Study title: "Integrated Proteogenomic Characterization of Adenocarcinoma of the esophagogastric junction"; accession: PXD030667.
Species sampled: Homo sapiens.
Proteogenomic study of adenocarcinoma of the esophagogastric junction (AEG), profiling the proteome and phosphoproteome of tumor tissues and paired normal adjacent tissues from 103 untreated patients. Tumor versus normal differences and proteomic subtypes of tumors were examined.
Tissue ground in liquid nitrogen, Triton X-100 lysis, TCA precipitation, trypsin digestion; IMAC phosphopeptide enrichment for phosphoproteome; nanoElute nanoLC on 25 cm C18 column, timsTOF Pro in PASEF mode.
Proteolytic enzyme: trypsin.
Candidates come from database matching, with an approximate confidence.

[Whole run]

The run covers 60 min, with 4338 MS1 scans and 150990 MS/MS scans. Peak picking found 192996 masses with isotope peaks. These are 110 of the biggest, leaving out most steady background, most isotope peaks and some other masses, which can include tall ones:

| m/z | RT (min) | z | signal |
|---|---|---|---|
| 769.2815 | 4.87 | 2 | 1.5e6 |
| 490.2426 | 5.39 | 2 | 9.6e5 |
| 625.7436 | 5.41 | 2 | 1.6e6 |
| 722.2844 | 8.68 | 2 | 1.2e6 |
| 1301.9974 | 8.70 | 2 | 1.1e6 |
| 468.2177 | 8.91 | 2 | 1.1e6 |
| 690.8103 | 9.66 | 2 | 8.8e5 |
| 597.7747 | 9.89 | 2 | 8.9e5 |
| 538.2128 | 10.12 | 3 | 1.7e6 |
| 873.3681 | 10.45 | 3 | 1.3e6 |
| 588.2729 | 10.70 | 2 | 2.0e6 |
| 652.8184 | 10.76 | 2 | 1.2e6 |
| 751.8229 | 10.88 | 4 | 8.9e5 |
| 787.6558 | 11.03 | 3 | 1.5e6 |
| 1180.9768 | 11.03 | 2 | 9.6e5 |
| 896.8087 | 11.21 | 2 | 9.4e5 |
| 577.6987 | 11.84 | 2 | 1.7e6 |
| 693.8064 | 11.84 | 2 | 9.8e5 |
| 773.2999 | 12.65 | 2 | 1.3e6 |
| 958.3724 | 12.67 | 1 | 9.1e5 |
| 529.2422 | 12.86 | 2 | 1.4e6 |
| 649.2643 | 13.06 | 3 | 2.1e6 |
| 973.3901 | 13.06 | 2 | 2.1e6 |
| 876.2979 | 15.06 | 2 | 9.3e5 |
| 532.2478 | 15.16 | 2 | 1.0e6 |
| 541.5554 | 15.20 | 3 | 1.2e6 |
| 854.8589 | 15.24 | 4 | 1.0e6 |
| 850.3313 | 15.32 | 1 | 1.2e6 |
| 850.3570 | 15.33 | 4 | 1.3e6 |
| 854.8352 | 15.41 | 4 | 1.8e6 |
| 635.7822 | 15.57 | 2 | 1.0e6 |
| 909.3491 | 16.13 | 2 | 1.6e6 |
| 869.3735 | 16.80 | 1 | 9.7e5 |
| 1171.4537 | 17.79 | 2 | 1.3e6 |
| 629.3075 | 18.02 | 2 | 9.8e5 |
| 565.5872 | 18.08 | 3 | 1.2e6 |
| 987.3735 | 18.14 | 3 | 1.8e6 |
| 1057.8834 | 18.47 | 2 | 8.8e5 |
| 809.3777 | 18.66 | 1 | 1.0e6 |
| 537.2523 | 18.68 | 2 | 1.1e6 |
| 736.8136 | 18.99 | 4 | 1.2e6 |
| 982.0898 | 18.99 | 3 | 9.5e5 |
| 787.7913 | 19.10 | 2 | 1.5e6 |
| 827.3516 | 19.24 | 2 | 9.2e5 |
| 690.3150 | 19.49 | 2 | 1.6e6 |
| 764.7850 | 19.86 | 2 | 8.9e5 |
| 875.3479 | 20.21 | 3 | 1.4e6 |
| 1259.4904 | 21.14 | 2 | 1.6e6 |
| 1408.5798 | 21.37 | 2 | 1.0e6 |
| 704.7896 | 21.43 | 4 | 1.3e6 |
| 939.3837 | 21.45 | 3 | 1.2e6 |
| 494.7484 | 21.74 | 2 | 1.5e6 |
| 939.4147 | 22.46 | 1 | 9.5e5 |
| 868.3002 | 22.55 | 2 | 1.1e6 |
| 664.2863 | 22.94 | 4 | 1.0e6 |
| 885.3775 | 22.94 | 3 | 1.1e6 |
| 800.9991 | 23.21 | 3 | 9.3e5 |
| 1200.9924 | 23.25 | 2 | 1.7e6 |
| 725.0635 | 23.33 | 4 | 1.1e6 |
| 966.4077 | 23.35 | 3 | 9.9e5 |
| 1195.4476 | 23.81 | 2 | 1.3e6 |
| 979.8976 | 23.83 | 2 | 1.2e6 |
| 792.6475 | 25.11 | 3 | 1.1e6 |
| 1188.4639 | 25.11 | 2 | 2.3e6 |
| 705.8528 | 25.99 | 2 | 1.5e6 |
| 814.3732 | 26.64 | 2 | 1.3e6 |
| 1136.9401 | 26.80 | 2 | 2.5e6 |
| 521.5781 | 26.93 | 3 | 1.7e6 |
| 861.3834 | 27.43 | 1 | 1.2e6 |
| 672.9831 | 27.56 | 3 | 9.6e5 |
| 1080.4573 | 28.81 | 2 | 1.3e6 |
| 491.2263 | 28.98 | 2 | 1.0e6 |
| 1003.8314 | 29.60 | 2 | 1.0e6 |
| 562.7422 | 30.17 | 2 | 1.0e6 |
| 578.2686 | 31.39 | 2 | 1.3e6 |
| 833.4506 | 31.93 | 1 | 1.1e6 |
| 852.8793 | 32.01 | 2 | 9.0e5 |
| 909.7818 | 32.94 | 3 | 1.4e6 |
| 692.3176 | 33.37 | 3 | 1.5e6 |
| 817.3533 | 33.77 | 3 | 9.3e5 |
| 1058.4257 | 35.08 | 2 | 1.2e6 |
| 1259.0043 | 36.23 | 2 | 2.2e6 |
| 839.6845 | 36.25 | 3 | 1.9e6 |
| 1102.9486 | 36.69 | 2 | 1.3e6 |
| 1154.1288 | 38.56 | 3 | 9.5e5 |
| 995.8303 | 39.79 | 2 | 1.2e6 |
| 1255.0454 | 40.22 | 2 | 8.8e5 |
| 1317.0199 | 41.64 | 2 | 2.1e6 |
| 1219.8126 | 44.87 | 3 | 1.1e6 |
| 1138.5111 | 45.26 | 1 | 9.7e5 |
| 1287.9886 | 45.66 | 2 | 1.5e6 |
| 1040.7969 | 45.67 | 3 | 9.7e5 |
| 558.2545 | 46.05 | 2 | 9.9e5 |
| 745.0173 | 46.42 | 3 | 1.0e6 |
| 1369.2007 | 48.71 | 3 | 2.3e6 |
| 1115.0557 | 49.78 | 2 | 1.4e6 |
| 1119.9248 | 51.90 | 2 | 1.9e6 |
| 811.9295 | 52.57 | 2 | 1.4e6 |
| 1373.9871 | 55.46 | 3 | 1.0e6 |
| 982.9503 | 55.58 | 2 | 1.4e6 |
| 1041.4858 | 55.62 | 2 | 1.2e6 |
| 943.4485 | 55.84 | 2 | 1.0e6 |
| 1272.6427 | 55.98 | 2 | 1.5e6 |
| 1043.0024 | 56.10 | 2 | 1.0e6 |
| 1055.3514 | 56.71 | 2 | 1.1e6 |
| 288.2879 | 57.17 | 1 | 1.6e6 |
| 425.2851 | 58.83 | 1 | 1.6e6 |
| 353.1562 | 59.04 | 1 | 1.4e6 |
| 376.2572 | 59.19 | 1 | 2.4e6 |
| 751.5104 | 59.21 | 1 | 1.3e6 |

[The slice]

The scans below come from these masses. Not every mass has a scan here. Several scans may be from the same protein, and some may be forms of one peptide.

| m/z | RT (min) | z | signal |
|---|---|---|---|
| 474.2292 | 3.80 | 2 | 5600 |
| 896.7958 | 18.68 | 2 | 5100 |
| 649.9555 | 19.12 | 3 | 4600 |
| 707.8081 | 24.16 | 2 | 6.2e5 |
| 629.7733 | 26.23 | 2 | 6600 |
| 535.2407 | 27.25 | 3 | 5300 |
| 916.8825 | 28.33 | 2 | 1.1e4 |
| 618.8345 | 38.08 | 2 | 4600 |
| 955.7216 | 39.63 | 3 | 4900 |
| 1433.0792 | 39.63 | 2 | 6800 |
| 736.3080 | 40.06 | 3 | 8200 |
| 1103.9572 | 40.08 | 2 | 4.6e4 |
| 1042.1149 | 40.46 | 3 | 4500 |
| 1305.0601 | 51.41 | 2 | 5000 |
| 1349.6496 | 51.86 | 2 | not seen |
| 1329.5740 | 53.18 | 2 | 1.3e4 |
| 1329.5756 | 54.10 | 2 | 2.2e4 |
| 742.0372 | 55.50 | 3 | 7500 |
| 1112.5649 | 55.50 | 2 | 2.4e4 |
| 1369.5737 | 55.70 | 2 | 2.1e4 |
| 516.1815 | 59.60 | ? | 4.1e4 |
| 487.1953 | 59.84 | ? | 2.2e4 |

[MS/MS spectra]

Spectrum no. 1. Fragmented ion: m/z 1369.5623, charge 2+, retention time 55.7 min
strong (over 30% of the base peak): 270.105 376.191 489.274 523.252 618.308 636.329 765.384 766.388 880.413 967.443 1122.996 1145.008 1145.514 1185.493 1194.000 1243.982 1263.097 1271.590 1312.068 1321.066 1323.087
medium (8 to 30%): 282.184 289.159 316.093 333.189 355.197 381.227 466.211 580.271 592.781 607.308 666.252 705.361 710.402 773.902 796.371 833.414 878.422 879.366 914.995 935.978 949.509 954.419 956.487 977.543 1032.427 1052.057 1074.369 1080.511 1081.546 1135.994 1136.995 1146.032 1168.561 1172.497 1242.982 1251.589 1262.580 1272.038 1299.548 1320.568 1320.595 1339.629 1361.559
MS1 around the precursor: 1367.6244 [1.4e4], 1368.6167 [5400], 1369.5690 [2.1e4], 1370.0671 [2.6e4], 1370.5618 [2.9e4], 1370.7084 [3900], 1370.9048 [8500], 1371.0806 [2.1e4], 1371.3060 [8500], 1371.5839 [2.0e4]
What it could be:
- GPVPGDLS[Phospho]QTSEDQS[Phospho]LSDFEISNR | weak, 40%
- GPVPGDLSQTS[Phospho]EDQS[Phospho]LSDFEISNR | very weak, 25%
- GPVPGDLS[Phospho]QTS[Phospho]EDQSLSDFEISNR | very weak, 15%
- GPVPGDLSQT[Phospho]SEDQS[Phospho]LSDFEISNR | very weak, 10%
Fragment ions, assuming the first: 289.159 -> y2+, 376.191 -> y3+, 489.274 -> y4+, 618.308 -> y5+, 765.384 -> y6+, 880.413 -> y7+, 967.443 -> y8+, 1080.511 -> y9+, 1242.982 -> y21++, 523.252 -> b6+, 636.329 -> b7+, 1032.427 -> b10+, 1194.000 -> y21-H3PO4++, 333.189 -> b4-H2O+, 833.414 -> b9-H3PO4+, 1320.568 -> precursor-H3PO4++, 270.105 -> PGD internal, 1321.066 -> precursor-H3PO4++ iso1

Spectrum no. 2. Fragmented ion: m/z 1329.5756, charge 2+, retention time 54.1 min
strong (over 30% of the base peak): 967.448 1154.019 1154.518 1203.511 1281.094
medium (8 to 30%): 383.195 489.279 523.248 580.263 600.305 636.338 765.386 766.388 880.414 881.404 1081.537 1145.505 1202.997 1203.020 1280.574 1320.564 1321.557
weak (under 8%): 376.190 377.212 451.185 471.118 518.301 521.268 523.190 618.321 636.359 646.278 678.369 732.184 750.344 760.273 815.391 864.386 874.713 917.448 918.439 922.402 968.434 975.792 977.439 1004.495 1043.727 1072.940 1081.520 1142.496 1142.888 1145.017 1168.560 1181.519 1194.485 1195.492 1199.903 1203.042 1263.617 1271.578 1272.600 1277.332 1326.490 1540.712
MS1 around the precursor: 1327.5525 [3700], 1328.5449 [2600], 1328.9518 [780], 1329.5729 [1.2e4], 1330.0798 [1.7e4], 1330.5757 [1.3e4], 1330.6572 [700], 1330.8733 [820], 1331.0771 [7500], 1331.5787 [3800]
What it could be:
- GPVPGDLSQTSEDQS[Phospho]LSDFEISNR | moderate, 75%
- GPVPGDLSQTS[Phospho]EDQSLSDFEISNR | very weak, 5%
Fragment ions, assuming the first: 376.190 -> y3+, 489.279 -> y4+, 618.321 -> y5+, 765.386 -> y6+, 880.414 -> y7+, 967.448 -> y8+, 1203.020 -> y21++, 523.248 -> b6+, 636.338 -> b7+, 1168.560 -> b12+, 600.305 -> y5-H2O+, 1154.019 -> y21-H3PO4++, 1194.485 -> y21-NH3++, 1280.574 -> precursor-H3PO4++, 1320.564 -> precursor-H2O++, 383.195 -> PGDL internal, 1154.518 -> y21-H3PO4++ iso1

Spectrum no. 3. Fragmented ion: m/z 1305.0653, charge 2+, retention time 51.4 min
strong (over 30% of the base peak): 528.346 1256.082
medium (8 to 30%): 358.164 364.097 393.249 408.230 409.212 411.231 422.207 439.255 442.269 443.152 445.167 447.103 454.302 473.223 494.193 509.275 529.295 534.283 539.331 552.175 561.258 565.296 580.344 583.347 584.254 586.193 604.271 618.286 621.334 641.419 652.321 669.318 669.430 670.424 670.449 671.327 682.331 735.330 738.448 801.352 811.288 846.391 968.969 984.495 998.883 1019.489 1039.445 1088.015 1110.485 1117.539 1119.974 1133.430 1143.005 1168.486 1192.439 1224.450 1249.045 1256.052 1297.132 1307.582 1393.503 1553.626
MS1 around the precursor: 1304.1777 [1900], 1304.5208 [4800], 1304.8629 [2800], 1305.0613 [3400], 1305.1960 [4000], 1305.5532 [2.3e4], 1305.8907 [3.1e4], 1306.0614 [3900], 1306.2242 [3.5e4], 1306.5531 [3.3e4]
What it could be:
- KVTNIIS[Phospho]FDDEEDEQNSGDVFK | weak, 55%
Fragment ions: 393.249 -> y3+, 565.296 -> y5+, 652.321 -> y6+, 669.430 -> b6+, 738.448 -> b7-H3PO4+, 1256.082 -> precursor-H3PO4++

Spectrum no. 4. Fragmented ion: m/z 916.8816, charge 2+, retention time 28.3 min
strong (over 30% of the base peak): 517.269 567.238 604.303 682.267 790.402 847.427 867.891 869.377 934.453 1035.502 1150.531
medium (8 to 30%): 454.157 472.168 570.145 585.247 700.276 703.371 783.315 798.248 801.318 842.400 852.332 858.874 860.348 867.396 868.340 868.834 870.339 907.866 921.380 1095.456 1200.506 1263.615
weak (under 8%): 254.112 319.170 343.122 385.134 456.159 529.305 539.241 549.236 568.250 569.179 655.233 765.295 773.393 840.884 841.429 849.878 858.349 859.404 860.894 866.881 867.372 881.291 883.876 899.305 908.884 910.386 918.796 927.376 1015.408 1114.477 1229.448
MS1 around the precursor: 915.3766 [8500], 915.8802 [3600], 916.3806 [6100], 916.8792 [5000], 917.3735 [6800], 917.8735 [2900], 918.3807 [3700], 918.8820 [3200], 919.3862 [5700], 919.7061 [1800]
What it could be:
- SS[Phospho]ADELDTSGSVSPTSGR | moderate, 65%
- S[Phospho]SADELDTSGSVSPTSGR | very weak, 35%
Fragment ions, assuming the first: 319.170 -> y3+, 517.269 -> y5+, 604.303 -> y6+, 703.371 -> y7+, 790.402 -> y8+, 847.427 -> y9+, 934.453 -> y10+, 1035.502 -> y11+, 1150.531 -> y12+, 1263.615 -> y13+, 570.145 -> b5+, 798.248 -> b7+, 899.305 -> b8+, 1229.448 -> b12+, 343.122 -> b4-H3PO4+, 472.168 -> b5-H3PO4+, 585.247 -> b6-H3PO4+, 700.276 -> b7-H3PO4+, 801.318 -> b8-H3PO4+, 881.291 -> b8-H2O+, 867.891 -> precursor-H3PO4++, 907.866 -> precursor-H2O++

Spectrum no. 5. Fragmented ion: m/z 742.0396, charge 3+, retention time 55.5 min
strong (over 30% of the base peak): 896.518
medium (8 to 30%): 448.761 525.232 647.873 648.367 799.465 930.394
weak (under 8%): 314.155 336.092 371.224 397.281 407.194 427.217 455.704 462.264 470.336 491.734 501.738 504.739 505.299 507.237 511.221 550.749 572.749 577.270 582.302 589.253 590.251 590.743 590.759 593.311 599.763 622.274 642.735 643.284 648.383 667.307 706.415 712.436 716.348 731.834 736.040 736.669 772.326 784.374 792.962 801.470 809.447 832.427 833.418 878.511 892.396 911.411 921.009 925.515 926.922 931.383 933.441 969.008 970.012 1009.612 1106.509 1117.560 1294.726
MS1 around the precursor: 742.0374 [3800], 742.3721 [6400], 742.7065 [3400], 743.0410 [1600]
What it could be:
- ASEPGT[Phospho]PPLPTSLPSQNPILK | strong, 85%
Fragment ions: 470.336 -> y4+, 712.436 -> y6+, 799.465 -> y7+, 896.518 -> y8+, 448.761 -> y8++, 1009.612 -> y9+, 505.299 -> y9++, 1294.726 -> y12+, 647.873 -> y12++, 801.470 -> y15++, 969.008 -> y18++, 930.394 -> b9+, 878.511 -> y8-H2O+, 792.962 -> y15-NH3++, 525.232 -> b6-H3PO4+, 622.274 -> b7-H3PO4+, 832.427 -> b9-H3PO4+, 1117.560 -> b12-H3PO4+, 736.040 -> precursor-H2O+++, 336.092 -> PGT[Phospho] internal, 643.284 -> PGT[Phospho]PPL internal

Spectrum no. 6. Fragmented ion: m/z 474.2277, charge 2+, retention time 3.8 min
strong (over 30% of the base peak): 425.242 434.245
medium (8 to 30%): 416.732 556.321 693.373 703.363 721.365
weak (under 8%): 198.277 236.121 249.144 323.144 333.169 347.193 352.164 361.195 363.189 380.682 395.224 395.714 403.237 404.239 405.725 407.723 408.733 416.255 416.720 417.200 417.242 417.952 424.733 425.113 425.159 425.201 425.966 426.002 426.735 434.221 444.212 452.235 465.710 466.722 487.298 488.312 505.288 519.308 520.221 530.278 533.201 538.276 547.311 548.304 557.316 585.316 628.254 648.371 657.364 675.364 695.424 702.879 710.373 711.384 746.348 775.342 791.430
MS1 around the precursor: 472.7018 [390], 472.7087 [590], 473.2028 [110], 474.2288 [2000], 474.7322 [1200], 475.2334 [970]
What it could be:
- RHS[Phospho]ALQR | very strong, 99%
Fragment ions: 416.255 -> y3+, 487.298 -> y4+, 323.144 -> b5++, 556.321 -> y5-H3PO4+, 693.373 -> y6-H3PO4+, 347.193 -> y6-H3PO4++, 363.189 -> b3-H3PO4+, 434.221 -> b4-H3PO4+, 547.311 -> b5-H3PO4+, 628.254 -> b5-NH3+, 675.364 -> b6-H3PO4+, 425.242 -> precursor-H3PO4++, 465.710 -> precursor-NH3++

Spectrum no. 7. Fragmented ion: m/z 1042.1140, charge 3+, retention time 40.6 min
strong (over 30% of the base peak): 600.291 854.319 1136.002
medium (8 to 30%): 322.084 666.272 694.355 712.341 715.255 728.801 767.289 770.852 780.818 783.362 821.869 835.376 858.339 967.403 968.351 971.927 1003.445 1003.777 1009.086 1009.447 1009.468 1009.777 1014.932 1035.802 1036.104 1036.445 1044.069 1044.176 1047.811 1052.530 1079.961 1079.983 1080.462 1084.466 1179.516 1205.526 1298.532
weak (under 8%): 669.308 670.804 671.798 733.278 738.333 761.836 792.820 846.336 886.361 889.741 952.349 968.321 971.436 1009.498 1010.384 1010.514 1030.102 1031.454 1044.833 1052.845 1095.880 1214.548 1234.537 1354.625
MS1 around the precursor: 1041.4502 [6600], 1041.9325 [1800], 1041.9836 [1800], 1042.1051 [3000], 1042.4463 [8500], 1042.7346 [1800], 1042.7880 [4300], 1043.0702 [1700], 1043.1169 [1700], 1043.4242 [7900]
What it could be:
- C[Carbamidomethyl]HTLLSPVTEESGEEGTNSEISS[Phospho]PPAC[Carbamidomethyl]R | strong, 90%
Fragment ions: 600.291 -> y5+, 767.289 -> y6+, 854.319 -> y7+, 967.403 -> y8+, 792.820 -> y14++, 712.341 -> b6+, 1009.498 -> b9+, 1354.625 -> b12+, 770.852 -> b14++, 835.376 -> b15++, 971.436 -> b18++, 1014.932 -> b19++, 1136.002 -> b21++, 1179.516 -> b22++, 669.308 -> y6-H3PO4+, 1298.532 -> y24-NH3++, 761.836 -> b14-H2O++, 1009.447 -> precursor-H3PO4+++, 1036.104 -> precursor-H2O+++, 1036.445 -> precursor-NH3+++, 1009.777 -> precursor-H3PO4+++ iso1

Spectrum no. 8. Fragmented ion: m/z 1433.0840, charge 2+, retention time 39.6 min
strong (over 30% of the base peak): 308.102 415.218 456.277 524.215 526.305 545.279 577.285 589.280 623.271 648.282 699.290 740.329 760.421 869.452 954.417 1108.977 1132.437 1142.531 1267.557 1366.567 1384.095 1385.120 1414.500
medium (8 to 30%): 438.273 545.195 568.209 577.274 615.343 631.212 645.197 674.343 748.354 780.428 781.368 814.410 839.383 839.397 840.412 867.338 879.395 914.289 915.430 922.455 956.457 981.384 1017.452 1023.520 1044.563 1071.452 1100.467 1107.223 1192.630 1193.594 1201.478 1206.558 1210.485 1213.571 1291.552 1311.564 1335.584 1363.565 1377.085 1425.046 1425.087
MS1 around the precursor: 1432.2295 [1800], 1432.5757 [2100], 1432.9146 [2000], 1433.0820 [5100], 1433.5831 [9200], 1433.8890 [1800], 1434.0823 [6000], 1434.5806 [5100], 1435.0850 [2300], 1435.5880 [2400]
What it could be:
- LDVKS[Phospho]IDDEDVDENEDDVYGNSSGR | strong, 90%
Fragment ions: 577.274 -> y6+, 740.329 -> y7+, 839.397 -> y8+, 954.417 -> y9+, 456.277 -> b4+, 623.271 -> b5+, 1210.485 -> b10+, 438.273 -> b4-H2O+, 1291.552 -> b11-H2O+, 1384.095 -> precursor-H3PO4++

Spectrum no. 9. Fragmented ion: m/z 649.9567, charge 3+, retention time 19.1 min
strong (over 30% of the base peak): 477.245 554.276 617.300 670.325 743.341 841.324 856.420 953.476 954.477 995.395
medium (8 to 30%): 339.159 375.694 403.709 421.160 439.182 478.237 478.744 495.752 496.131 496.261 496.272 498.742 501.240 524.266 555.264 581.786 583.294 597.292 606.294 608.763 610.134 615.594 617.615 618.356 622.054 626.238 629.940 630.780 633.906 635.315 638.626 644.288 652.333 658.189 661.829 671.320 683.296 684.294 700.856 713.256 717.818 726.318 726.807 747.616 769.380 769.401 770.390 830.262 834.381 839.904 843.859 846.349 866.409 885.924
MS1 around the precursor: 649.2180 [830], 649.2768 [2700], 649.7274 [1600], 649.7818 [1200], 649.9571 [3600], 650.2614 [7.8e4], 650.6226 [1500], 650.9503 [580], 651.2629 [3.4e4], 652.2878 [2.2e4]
What it could be:
- GKC[Carbamidomethyl]S[Phospho]LSQPGPSVSSPHSR | strong, 95%
Fragment ions: 496.261 -> y4+, 583.294 -> y5+, 670.325 -> y6+, 769.401 -> y7+, 856.420 -> y8+, 953.476 -> y9+, 477.245 -> y9++, 554.276 -> y11++, 661.829 -> y13++, 626.238 -> b5+, 713.256 -> b6+, 841.324 -> b7+, 421.160 -> b7++, 995.395 -> b9+, 683.296 -> b13++, 726.807 -> b14++, 843.859 -> b16++, 496.131 -> b4-NH3+, 743.341 -> b7-H3PO4+, 630.780 -> b12-H2O++, 717.818 -> b14-H2O++, 617.300 -> precursor-H3PO4+++, 644.288 -> precursor-NH3+++, 954.477 -> y9+ iso1

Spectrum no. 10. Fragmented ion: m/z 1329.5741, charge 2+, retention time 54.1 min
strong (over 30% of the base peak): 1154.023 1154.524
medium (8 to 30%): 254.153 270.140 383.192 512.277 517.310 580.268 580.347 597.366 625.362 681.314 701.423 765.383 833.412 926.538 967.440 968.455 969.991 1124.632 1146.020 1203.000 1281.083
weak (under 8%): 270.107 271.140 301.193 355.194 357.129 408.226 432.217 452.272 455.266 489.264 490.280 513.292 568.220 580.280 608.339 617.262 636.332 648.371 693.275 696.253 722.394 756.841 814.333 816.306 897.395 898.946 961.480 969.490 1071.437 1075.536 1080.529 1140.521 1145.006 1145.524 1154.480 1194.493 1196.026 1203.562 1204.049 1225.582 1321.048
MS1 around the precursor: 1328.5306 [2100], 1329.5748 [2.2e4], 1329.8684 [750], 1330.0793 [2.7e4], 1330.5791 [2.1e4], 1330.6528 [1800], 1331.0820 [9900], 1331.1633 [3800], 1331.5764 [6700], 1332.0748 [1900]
What it could be:
- GPVPGDLSQTSEDQS[Phospho]LSDFEISNR | weak, 40%
- GPVPGDLSQTS[Phospho]EDQSLSDFEISNR | very weak, 25%
- GPVPGDLS[Phospho]QTSEDQSLSDFEISNR | very weak, 15%
- GPVPGDLSQT[Phospho]SEDQSLSDFEISNR | very weak, 5%
Fragment ions, assuming the first: 765.383 -> y6+, 967.440 -> y8+, 1080.529 -> y9+, 1154.480 -> y20++, 1203.000 -> y21++, 254.153 -> b3+, 408.226 -> b5+, 636.332 -> b7+, 1154.023 -> y21-H3PO4++, 1194.493 -> y21-NH3++, 1203.562 -> y22-H3PO4++, 833.412 -> b9-H2O+, 608.339 -> a7+, 1321.048 -> precursor-NH3++, 270.107 -> PGD internal, 383.192 -> PGDL internal

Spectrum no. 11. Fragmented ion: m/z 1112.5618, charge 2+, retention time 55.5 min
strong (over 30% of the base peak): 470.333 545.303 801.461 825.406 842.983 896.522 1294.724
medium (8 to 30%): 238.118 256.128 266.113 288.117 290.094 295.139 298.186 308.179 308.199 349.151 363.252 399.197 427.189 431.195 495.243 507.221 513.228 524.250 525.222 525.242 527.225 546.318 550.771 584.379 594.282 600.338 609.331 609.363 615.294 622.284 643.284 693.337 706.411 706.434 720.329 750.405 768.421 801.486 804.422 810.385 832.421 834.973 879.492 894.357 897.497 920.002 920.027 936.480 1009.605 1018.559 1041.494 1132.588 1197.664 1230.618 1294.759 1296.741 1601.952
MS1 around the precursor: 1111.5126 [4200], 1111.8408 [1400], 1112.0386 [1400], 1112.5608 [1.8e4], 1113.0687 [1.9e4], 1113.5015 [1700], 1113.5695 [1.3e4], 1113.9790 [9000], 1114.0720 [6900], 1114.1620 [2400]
Same neutral mass as scan 5, at another charge and at about the same time. Recurring here: that scan's y4+, y8+, y9+, y12+ and y15++.
What it could be:
- ASEPGT[Phospho]PPLPTSLPSQNPILK | very strong, 99%
Fragment ions: 470.333 -> y4+, 584.379 -> y5+, 896.522 -> y8+, 1009.605 -> y9+, 1197.664 -> y11+, 1294.724 -> y12+, 1601.952 -> y15+, 801.461 -> y15++, 288.117 -> b3+, 879.492 -> y8-NH3+, 842.983 -> y16-H3PO4++, 920.027 -> y18-H3PO4++, 525.222 -> b6-H3PO4+, 622.284 -> b7-H3PO4+, 832.421 -> b9-H3PO4+, 1230.618 -> b13-H3PO4+, 308.199 -> PPL internal, 609.363 -> PLPTSL internal, 643.284 -> PGT[Phospho]PPL internal

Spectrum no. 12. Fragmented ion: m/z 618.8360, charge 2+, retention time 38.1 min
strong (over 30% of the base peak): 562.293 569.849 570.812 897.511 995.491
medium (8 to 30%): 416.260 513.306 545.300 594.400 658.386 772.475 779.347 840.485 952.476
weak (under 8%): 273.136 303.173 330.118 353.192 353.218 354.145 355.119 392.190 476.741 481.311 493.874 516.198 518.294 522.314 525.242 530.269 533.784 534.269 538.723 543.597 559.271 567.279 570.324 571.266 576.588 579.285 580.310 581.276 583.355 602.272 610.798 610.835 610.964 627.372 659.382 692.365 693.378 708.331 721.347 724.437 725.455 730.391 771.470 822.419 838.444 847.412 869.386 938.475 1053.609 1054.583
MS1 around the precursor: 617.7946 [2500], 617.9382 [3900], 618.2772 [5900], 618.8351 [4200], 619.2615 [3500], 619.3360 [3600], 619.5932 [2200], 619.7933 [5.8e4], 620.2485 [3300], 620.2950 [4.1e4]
What it could be:
- LKGS[Phospho]LLELQR | very strong, 99%
Fragment ions: 303.173 -> y2+, 416.260 -> y3+, 545.300 -> y4+, 658.386 -> y5+, 771.470 -> y6+, 938.475 -> y7+, 995.491 -> y8+, 562.293 -> y9++, 579.285 -> b5+, 692.365 -> b6+, 840.485 -> y7-H3PO4+, 897.511 -> y8-H3PO4+, 513.306 -> y9-H3PO4++, 481.311 -> b5-H3PO4+, 594.400 -> b6-H3PO4+, 569.849 -> precursor-H3PO4++

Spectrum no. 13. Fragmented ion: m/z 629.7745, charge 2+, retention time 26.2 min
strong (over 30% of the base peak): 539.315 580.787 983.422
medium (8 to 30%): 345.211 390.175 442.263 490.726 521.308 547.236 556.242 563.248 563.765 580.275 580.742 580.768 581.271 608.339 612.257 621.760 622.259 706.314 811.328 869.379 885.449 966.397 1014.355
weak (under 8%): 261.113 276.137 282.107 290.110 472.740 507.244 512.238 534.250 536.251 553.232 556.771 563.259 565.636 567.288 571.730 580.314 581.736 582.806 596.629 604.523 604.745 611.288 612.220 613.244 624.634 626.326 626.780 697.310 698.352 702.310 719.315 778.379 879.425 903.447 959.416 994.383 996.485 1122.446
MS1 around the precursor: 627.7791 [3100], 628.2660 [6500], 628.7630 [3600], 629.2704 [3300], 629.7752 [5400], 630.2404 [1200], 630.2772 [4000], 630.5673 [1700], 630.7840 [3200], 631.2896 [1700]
What it could be:
- FQNYS[Phospho]PPPTK | very strong, 99%
Fragment ions: 345.211 -> y3+, 442.263 -> y4+, 539.315 -> y5+, 706.314 -> y6+, 869.379 -> y7+, 983.422 -> y8+, 556.242 -> y9++, 276.137 -> b2+, 390.175 -> b3+, 553.232 -> b4+, 521.308 -> y5-H2O+, 608.339 -> y6-H3PO4+, 885.449 -> y8-H3PO4+, 966.397 -> y8-NH3+, 547.236 -> y9-H2O++, 622.259 -> b5-H3PO4+, 719.315 -> b6-H3PO4+, 580.787 -> precursor-H3PO4++

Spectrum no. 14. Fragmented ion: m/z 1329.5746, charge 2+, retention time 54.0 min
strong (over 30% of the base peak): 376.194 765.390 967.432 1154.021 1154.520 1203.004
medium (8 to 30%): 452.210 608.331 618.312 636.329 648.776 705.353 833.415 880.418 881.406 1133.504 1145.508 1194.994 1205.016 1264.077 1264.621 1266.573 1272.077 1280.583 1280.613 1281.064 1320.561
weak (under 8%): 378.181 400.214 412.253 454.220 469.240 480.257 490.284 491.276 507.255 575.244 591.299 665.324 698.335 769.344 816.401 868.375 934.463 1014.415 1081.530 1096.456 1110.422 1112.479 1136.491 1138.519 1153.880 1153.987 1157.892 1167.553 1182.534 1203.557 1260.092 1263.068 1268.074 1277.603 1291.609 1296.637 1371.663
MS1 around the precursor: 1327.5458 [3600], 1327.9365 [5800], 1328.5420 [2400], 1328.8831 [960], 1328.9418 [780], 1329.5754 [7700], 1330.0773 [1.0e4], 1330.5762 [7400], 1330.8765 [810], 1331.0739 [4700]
What it could be:
- GPVPGDLS[Phospho]QTSEDQSLSDFEISNR | very weak, 35%
- GPVPGDLSQTS[Phospho]EDQSLSDFEISNR | very weak, 35%
- GPVPGDLSQT[Phospho]SEDQSLSDFEISNR | very weak, 15%
- GPVPGDLSQTSEDQS[Phospho]LSDFEISNR | very weak, 10%
Fragment ions, assuming the first: 376.194 -> y3+, 618.312 -> y5+, 765.390 -> y6+, 880.418 -> y7+, 967.432 -> y8+, 1167.553 -> y10+, 1203.004 -> y21++, 636.329 -> b7+, 1277.603 -> y11-H2O+, 1154.021 -> y21-H3PO4++, 1203.557 -> y22-H3PO4++, 705.353 -> b8-H3PO4+, 833.415 -> b9-H3PO4+, 934.463 -> b10-H3PO4+, 1014.415 -> b10-H2O+, 1280.583 -> precursor-H3PO4++, 1320.561 -> precursor-H2O++, 1154.520 -> y21-H3PO4++ iso1

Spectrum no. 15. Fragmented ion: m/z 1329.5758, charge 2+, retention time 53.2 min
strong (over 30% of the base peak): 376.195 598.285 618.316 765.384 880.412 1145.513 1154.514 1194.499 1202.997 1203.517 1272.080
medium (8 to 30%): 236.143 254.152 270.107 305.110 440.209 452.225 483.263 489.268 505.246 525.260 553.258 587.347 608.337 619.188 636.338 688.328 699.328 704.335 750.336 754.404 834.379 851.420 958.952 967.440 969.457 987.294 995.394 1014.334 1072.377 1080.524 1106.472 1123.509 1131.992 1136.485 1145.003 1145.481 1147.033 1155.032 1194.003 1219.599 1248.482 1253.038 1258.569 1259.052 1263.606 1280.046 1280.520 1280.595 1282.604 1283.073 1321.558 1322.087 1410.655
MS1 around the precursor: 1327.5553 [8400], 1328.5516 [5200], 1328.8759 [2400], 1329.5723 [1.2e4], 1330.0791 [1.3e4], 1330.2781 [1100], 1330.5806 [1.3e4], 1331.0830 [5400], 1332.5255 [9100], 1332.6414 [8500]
What it could be:
- GPVPGDLSQTS[Phospho]EDQSLSDFEISNR | weak, 40%
- GPVPGDLSQTSEDQS[Phospho]LSDFEISNR | very weak, 35%
- GPVPGDLSQT[Phospho]SEDQSLSDFEISNR | very weak, 10%
Fragment ions, assuming the first: 376.195 -> y3+, 489.268 -> y4+, 618.316 -> y5+, 765.384 -> y6+, 880.412 -> y7+, 967.440 -> y8+, 1080.524 -> y9+, 1410.655 -> y12+, 1202.997 -> y21++, 254.152 -> b3+, 636.338 -> b7+, 851.420 -> b9+, 1248.482 -> b12+, 1145.481 -> y20-H2O++, 1194.003 -> y21-H2O++, 1194.499 -> y21-NH3++, 236.143 -> b3-H2O+, 505.246 -> b6-H2O+, 834.379 -> b9-NH3+, 608.337 -> a7+, 1280.595 -> precursor-H3PO4++, 270.107 -> PGD internal

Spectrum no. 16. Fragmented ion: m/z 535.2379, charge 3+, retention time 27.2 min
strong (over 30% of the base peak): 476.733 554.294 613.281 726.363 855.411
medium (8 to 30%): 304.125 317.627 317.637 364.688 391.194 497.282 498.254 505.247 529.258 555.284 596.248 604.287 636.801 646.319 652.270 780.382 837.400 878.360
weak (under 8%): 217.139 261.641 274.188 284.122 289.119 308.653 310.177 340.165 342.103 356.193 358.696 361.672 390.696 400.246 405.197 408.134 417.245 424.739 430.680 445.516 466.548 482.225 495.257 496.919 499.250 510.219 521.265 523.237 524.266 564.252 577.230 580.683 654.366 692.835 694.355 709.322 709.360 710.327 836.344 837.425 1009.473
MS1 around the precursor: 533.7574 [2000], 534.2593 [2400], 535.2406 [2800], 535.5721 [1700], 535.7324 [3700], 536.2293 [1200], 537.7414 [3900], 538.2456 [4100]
What it could be:
- SKT[Phospho]PTGPELDTSYK | weak, 55%
- S[Phospho]KTPTGPELDTSYK | weak, 40%
Fragment ions, assuming the first: 310.177 -> y2+, 498.254 -> y4+, 613.281 -> y5+, 726.363 -> y6+, 855.411 -> y7+, 476.733 -> y8++, 1009.473 -> y9+, 505.247 -> y9++, 604.287 -> y11++, 652.270 -> b6+, 878.360 -> b8+, 596.248 -> y5-NH3+, 837.400 -> y7-H2O+, 497.282 -> b5-H3PO4+, 577.230 -> b5-H2O+, 289.119 -> b5-H2O++, 554.294 -> b6-H3PO4+, 317.637 -> b6-H2O++, 780.382 -> b8-H3PO4+, 390.696 -> b8-H3PO4++, 430.680 -> b8-H2O++, 555.284 -> b11-H3PO4++, 284.122 -> GPE internal, 482.225 -> PTGPE internal

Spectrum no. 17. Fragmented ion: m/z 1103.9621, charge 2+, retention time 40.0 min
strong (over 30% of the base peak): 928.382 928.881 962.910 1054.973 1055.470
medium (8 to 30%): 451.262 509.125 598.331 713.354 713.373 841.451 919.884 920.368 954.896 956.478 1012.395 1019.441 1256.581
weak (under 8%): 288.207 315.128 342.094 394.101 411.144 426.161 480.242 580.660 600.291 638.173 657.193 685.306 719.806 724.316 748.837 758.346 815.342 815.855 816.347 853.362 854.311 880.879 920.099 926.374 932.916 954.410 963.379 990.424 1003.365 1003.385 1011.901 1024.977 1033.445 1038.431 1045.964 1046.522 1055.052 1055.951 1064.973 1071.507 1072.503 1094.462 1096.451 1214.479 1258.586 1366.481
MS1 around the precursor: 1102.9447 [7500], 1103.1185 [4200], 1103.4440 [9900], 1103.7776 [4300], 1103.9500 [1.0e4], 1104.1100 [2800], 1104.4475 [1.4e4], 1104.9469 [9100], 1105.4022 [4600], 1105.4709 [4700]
What it could be:
- ALPS[Phospho]EDEEGQDDKDFYLR | very strong, 99%
Fragment ions: 288.207 -> y2+, 451.262 -> y3+, 598.331 -> y4+, 713.354 -> y5+, 841.451 -> y6+, 956.478 -> y7+, 1071.507 -> y8+, 600.291 -> y9++, 1256.581 -> y10+, 815.342 -> y13++, 963.379 -> y15++, 1011.901 -> y16++, 1366.481 -> b12+, 748.837 -> y12-H2O++, 962.910 -> y16-H3PO4++, 1003.385 -> y16-NH3++, 1019.441 -> y17-H3PO4++, 480.242 -> b5-H3PO4+, 724.316 -> b7-H3PO4+, 853.362 -> b8-H3PO4+, 1038.431 -> b10-H3PO4+, 1054.973 -> precursor-H3PO4++, 315.128 -> EGQ internal, 394.101 -> PS[Phospho]E internal, 426.161 -> DFY internal, 509.125 -> PS[Phospho]ED internal, 1055.470 -> precursor-H3PO4++ iso1, 1072.503 -> y8+ iso1

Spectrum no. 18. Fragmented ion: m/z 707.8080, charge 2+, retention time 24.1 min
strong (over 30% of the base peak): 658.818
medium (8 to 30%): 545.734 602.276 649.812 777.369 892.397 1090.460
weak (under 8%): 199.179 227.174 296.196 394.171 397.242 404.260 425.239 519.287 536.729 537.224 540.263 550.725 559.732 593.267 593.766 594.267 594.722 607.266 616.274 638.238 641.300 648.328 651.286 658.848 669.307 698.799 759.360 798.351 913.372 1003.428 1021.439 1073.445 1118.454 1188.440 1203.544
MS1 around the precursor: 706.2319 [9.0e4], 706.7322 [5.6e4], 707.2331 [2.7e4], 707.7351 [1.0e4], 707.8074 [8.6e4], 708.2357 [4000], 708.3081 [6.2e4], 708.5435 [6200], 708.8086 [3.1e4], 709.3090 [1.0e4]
What it could be:
- S[Phospho]IEDIEERTDK | moderate, 75%
- S[Phospho]IEIDEERTDK | very weak, 10%
Fragment ions, assuming the first: 519.287 -> y4+, 648.328 -> y5+, 777.369 -> y6+, 638.238 -> b5+, 759.360 -> y6-H2O+, 540.263 -> b5-H3PO4+, 669.307 -> b6-H3PO4+, 798.351 -> b7-H3PO4+, 658.818 -> precursor-H3PO4++, 698.799 -> precursor-H2O++

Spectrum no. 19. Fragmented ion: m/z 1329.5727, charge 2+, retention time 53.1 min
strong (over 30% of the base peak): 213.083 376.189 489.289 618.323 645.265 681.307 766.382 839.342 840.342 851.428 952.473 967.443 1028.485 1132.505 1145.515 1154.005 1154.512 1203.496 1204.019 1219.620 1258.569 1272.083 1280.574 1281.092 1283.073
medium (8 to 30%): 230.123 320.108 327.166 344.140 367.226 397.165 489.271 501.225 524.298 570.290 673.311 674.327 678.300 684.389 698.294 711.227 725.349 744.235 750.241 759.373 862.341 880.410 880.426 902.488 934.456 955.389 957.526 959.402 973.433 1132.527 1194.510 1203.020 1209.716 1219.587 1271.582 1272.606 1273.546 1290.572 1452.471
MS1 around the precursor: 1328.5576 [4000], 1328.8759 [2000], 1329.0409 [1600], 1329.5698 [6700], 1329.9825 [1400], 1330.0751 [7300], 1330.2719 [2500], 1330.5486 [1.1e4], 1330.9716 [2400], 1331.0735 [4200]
What it could be:
- GPVPGDLSQTSEDQS[Phospho]LSDFEISNR | moderate, 75%
- GPVPGDLSQTS[Phospho]EDQSLSDFEISNR | very weak, 10%
Fragment ions, assuming the first: 376.189 -> y3+, 489.271 -> y4+, 618.323 -> y5+, 880.410 -> y7+, 967.443 -> y8+, 1203.020 -> y21++, 851.428 -> b9+, 952.473 -> b10+, 959.402 -> y16-H2O++, 1154.005 -> y21-H3PO4++, 1194.510 -> y21-NH3++, 934.456 -> b10-H2O+, 1280.574 -> precursor-H3PO4++, 1154.512 -> y21-H3PO4++ iso1

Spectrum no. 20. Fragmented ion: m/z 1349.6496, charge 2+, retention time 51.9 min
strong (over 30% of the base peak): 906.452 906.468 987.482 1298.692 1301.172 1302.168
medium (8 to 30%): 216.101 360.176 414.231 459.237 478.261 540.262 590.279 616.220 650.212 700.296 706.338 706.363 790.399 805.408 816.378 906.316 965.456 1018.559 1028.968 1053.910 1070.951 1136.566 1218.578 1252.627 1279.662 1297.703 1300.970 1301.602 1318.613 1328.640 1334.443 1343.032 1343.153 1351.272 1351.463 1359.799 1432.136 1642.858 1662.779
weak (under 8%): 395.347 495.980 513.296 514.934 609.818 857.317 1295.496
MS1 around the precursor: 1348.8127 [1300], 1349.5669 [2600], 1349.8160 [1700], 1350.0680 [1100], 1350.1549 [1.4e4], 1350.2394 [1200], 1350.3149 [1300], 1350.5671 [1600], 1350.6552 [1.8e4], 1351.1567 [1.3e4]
What it could be:
- NLSVEVRS[Phospho]VRSMLEEVISNWDR | very weak, 20%
- NLS[Phospho]VEVRSVRSMLEEVISNWDR | very weak, 20%
- NLSVEVRSVRS[Phospho]MLEEVISNWDR | very weak, 10%
- NLSVEVRSVRSMLEEVIS[Phospho]NWDR | very weak, 5%
Fragment ions, assuming the first: 590.279 -> y4+, 790.399 -> y6+, 1028.968 -> y16++, 414.231 -> b4+, 965.456 -> b8+, 1662.779 -> b14-H2O+

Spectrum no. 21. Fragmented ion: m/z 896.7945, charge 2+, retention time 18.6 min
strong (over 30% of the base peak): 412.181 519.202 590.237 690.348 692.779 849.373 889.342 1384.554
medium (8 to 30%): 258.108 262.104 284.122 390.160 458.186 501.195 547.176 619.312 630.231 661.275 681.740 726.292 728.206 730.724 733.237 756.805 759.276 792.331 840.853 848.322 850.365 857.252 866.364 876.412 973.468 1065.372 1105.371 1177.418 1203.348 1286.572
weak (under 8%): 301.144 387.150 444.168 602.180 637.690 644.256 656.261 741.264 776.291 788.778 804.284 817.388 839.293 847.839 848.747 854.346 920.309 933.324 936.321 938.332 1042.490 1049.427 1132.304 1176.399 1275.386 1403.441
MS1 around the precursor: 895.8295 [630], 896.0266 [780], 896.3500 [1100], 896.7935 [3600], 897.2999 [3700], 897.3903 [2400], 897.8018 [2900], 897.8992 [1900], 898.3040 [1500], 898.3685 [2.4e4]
What it could be:
- T[Phospho]SDSAGEEC[Carbamidomethyl]DAAEGAEN | weak, 60%
- TSDS[Phospho]AGEEC[Carbamidomethyl]DAAEGAEN | very weak, 25%
- TS[Phospho]DSAGEEC[Carbamidomethyl]DAAEGAEN | very weak, 10%
Fragment ions, assuming the first: 262.104 -> y2+, 390.160 -> y4+, 519.202 -> y5+, 590.237 -> y6+, 661.275 -> y7+, 776.291 -> y8+, 936.321 -> y9+, 1065.372 -> y10+, 728.206 -> b7+, 857.252 -> b8+, 1132.304 -> b10+, 1203.348 -> b11+, 1403.441 -> b13+, 644.256 -> y7-NH3+, 444.168 -> b5-H3PO4+, 501.195 -> b6-H3PO4+, 630.231 -> b7-H3PO4+, 759.276 -> b8-H3PO4+, 1105.371 -> b11-H3PO4+, 1176.399 -> b12-H3PO4+, 258.108 -> AGE internal, 387.150 -> AGEE internal

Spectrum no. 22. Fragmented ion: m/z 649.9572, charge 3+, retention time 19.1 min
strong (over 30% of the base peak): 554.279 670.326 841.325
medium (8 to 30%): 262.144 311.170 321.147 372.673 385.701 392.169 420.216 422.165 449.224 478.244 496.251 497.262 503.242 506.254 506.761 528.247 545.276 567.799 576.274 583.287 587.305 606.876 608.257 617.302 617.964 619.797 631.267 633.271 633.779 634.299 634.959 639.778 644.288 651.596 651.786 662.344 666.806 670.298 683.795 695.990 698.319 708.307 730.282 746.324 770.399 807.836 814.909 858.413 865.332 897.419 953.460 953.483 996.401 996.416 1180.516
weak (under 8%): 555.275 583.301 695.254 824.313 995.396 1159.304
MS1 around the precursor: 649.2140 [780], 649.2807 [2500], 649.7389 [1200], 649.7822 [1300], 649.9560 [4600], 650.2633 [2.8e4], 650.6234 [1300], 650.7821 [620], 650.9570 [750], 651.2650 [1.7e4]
What it could be:
- GKC[Carbamidomethyl]S[Phospho]LSQPGPSVSSPHSR | weak, 45%
- GKC[Carbamidomethyl]SLS[Phospho]QPGPSVSSPHSR | very weak, 15%
Fragment ions, assuming the first: 670.326 -> y6+, 953.483 -> y9+, 554.279 -> y11++, 841.325 -> b7+, 995.396 -> b9+, 639.778 -> b12++, 545.276 -> y11-H2O++, 695.254 -> b6-H2O+, 897.419 -> b9-H3PO4+, 631.267 -> b12-NH3++, 634.299 -> b13-H3PO4++, 617.302 -> precursor-H3PO4+++, 644.288 -> precursor-NH3+++, 555.275 -> PSVSSP internal

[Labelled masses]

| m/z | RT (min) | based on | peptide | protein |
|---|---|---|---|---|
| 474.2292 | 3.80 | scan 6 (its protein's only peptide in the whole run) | RHS[Phospho]ALQR | KIF16B (rests on one peptide) |
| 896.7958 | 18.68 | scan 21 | T[Phospho]SDSAGEEC[Carbamidomethyl]DAAEGAEN (site uncertain) | YWHAQ |
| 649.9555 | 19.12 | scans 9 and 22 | GKC[Carbamidomethyl]S[Phospho]LSQPGPSVSSPHSR | SYNE1 |
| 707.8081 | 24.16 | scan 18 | S[Phospho]IEDIEERTDK (uncertain) | SYNE1, if the peptide is right |
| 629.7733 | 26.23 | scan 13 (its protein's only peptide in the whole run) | FQNYS[Phospho]PPPTK | SH3RF2 (rests on one peptide) |
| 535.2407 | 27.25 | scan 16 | SKT[Phospho]PTGPELDTSYK (site uncertain) | SYNE1 |
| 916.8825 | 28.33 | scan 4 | SS[Phospho]ADELDTSGSVSPTSGR (site uncertain) | SYNE1 |
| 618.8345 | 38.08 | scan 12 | LKGS[Phospho]LLELQR | SYNE1 |
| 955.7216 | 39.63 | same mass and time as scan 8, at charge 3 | LDVKS[Phospho]IDDEDVDENEDDVYGNSSGR | SNX29 (or a close relative) |
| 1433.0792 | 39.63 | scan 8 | LDVKS[Phospho]IDDEDVDENEDDVYGNSSGR | SNX29 (or a close relative) |
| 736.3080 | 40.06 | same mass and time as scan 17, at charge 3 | ALPS[Phospho]EDEEGQDDKDFYLR | SYNE1 |
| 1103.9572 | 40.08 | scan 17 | ALPS[Phospho]EDEEGQDDKDFYLR | SYNE1 |
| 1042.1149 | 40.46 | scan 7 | C[Carbamidomethyl]HTLLSPVTEESGEEGTNSEISS[Phospho]PPAC[Carbamidomethyl]R | SYNE1 |
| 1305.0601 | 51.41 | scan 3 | KVTNIIS[Phospho]FDDEEDEQNSGDVFK (uncertain) | SNX29, if the peptide is right |
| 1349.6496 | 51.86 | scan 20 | NLSVEVRS[Phospho]VRSMLEEVISNWDR (only a guess) | SYNE1, if the peptide is right |
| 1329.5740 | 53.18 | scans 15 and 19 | GPVPGDLSQTSEDQS[Phospho]LSDFEISNR (site uncertain) | SNX29 |
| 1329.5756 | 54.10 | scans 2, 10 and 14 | GPVPGDLSQTSEDQS[Phospho]LSDFEISNR (site uncertain) | SNX29 |
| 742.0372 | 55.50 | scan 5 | ASEPGT[Phospho]PPLPTSLPSQNPILK | SRRT |
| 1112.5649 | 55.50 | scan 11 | ASEPGT[Phospho]PPLPTSLPSQNPILK | SRRT |
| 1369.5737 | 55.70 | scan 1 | GPVPGDLS[Phospho]QTSEDQS[Phospho]LSDFEISNR (site uncertain) | SNX29 |
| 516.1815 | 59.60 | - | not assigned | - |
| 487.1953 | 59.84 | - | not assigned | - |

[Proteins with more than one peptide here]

- Scans 1, 2, 8, 10, 14, 15 and 19: 2 peptides of Sorting nexin-29 (SNX29, Q8TEQ0). These scans cover residues 340-364 and 632-655 of its 813 residues. 1 of the peptides could also come from a close relative. Scan 3 may belong here too.
- Scans 4, 7, 9, 12, 16 and 17: 6 peptides of Nesprin-1 (SYNE1, Q8NF91). These scans cover residues 5853-5880, 6172-6181, 8302-8319, 8358-8371, 8673-8690 and 8701-8718 of its 8797 residues. Scans 18, 20 and 22 may belong here too.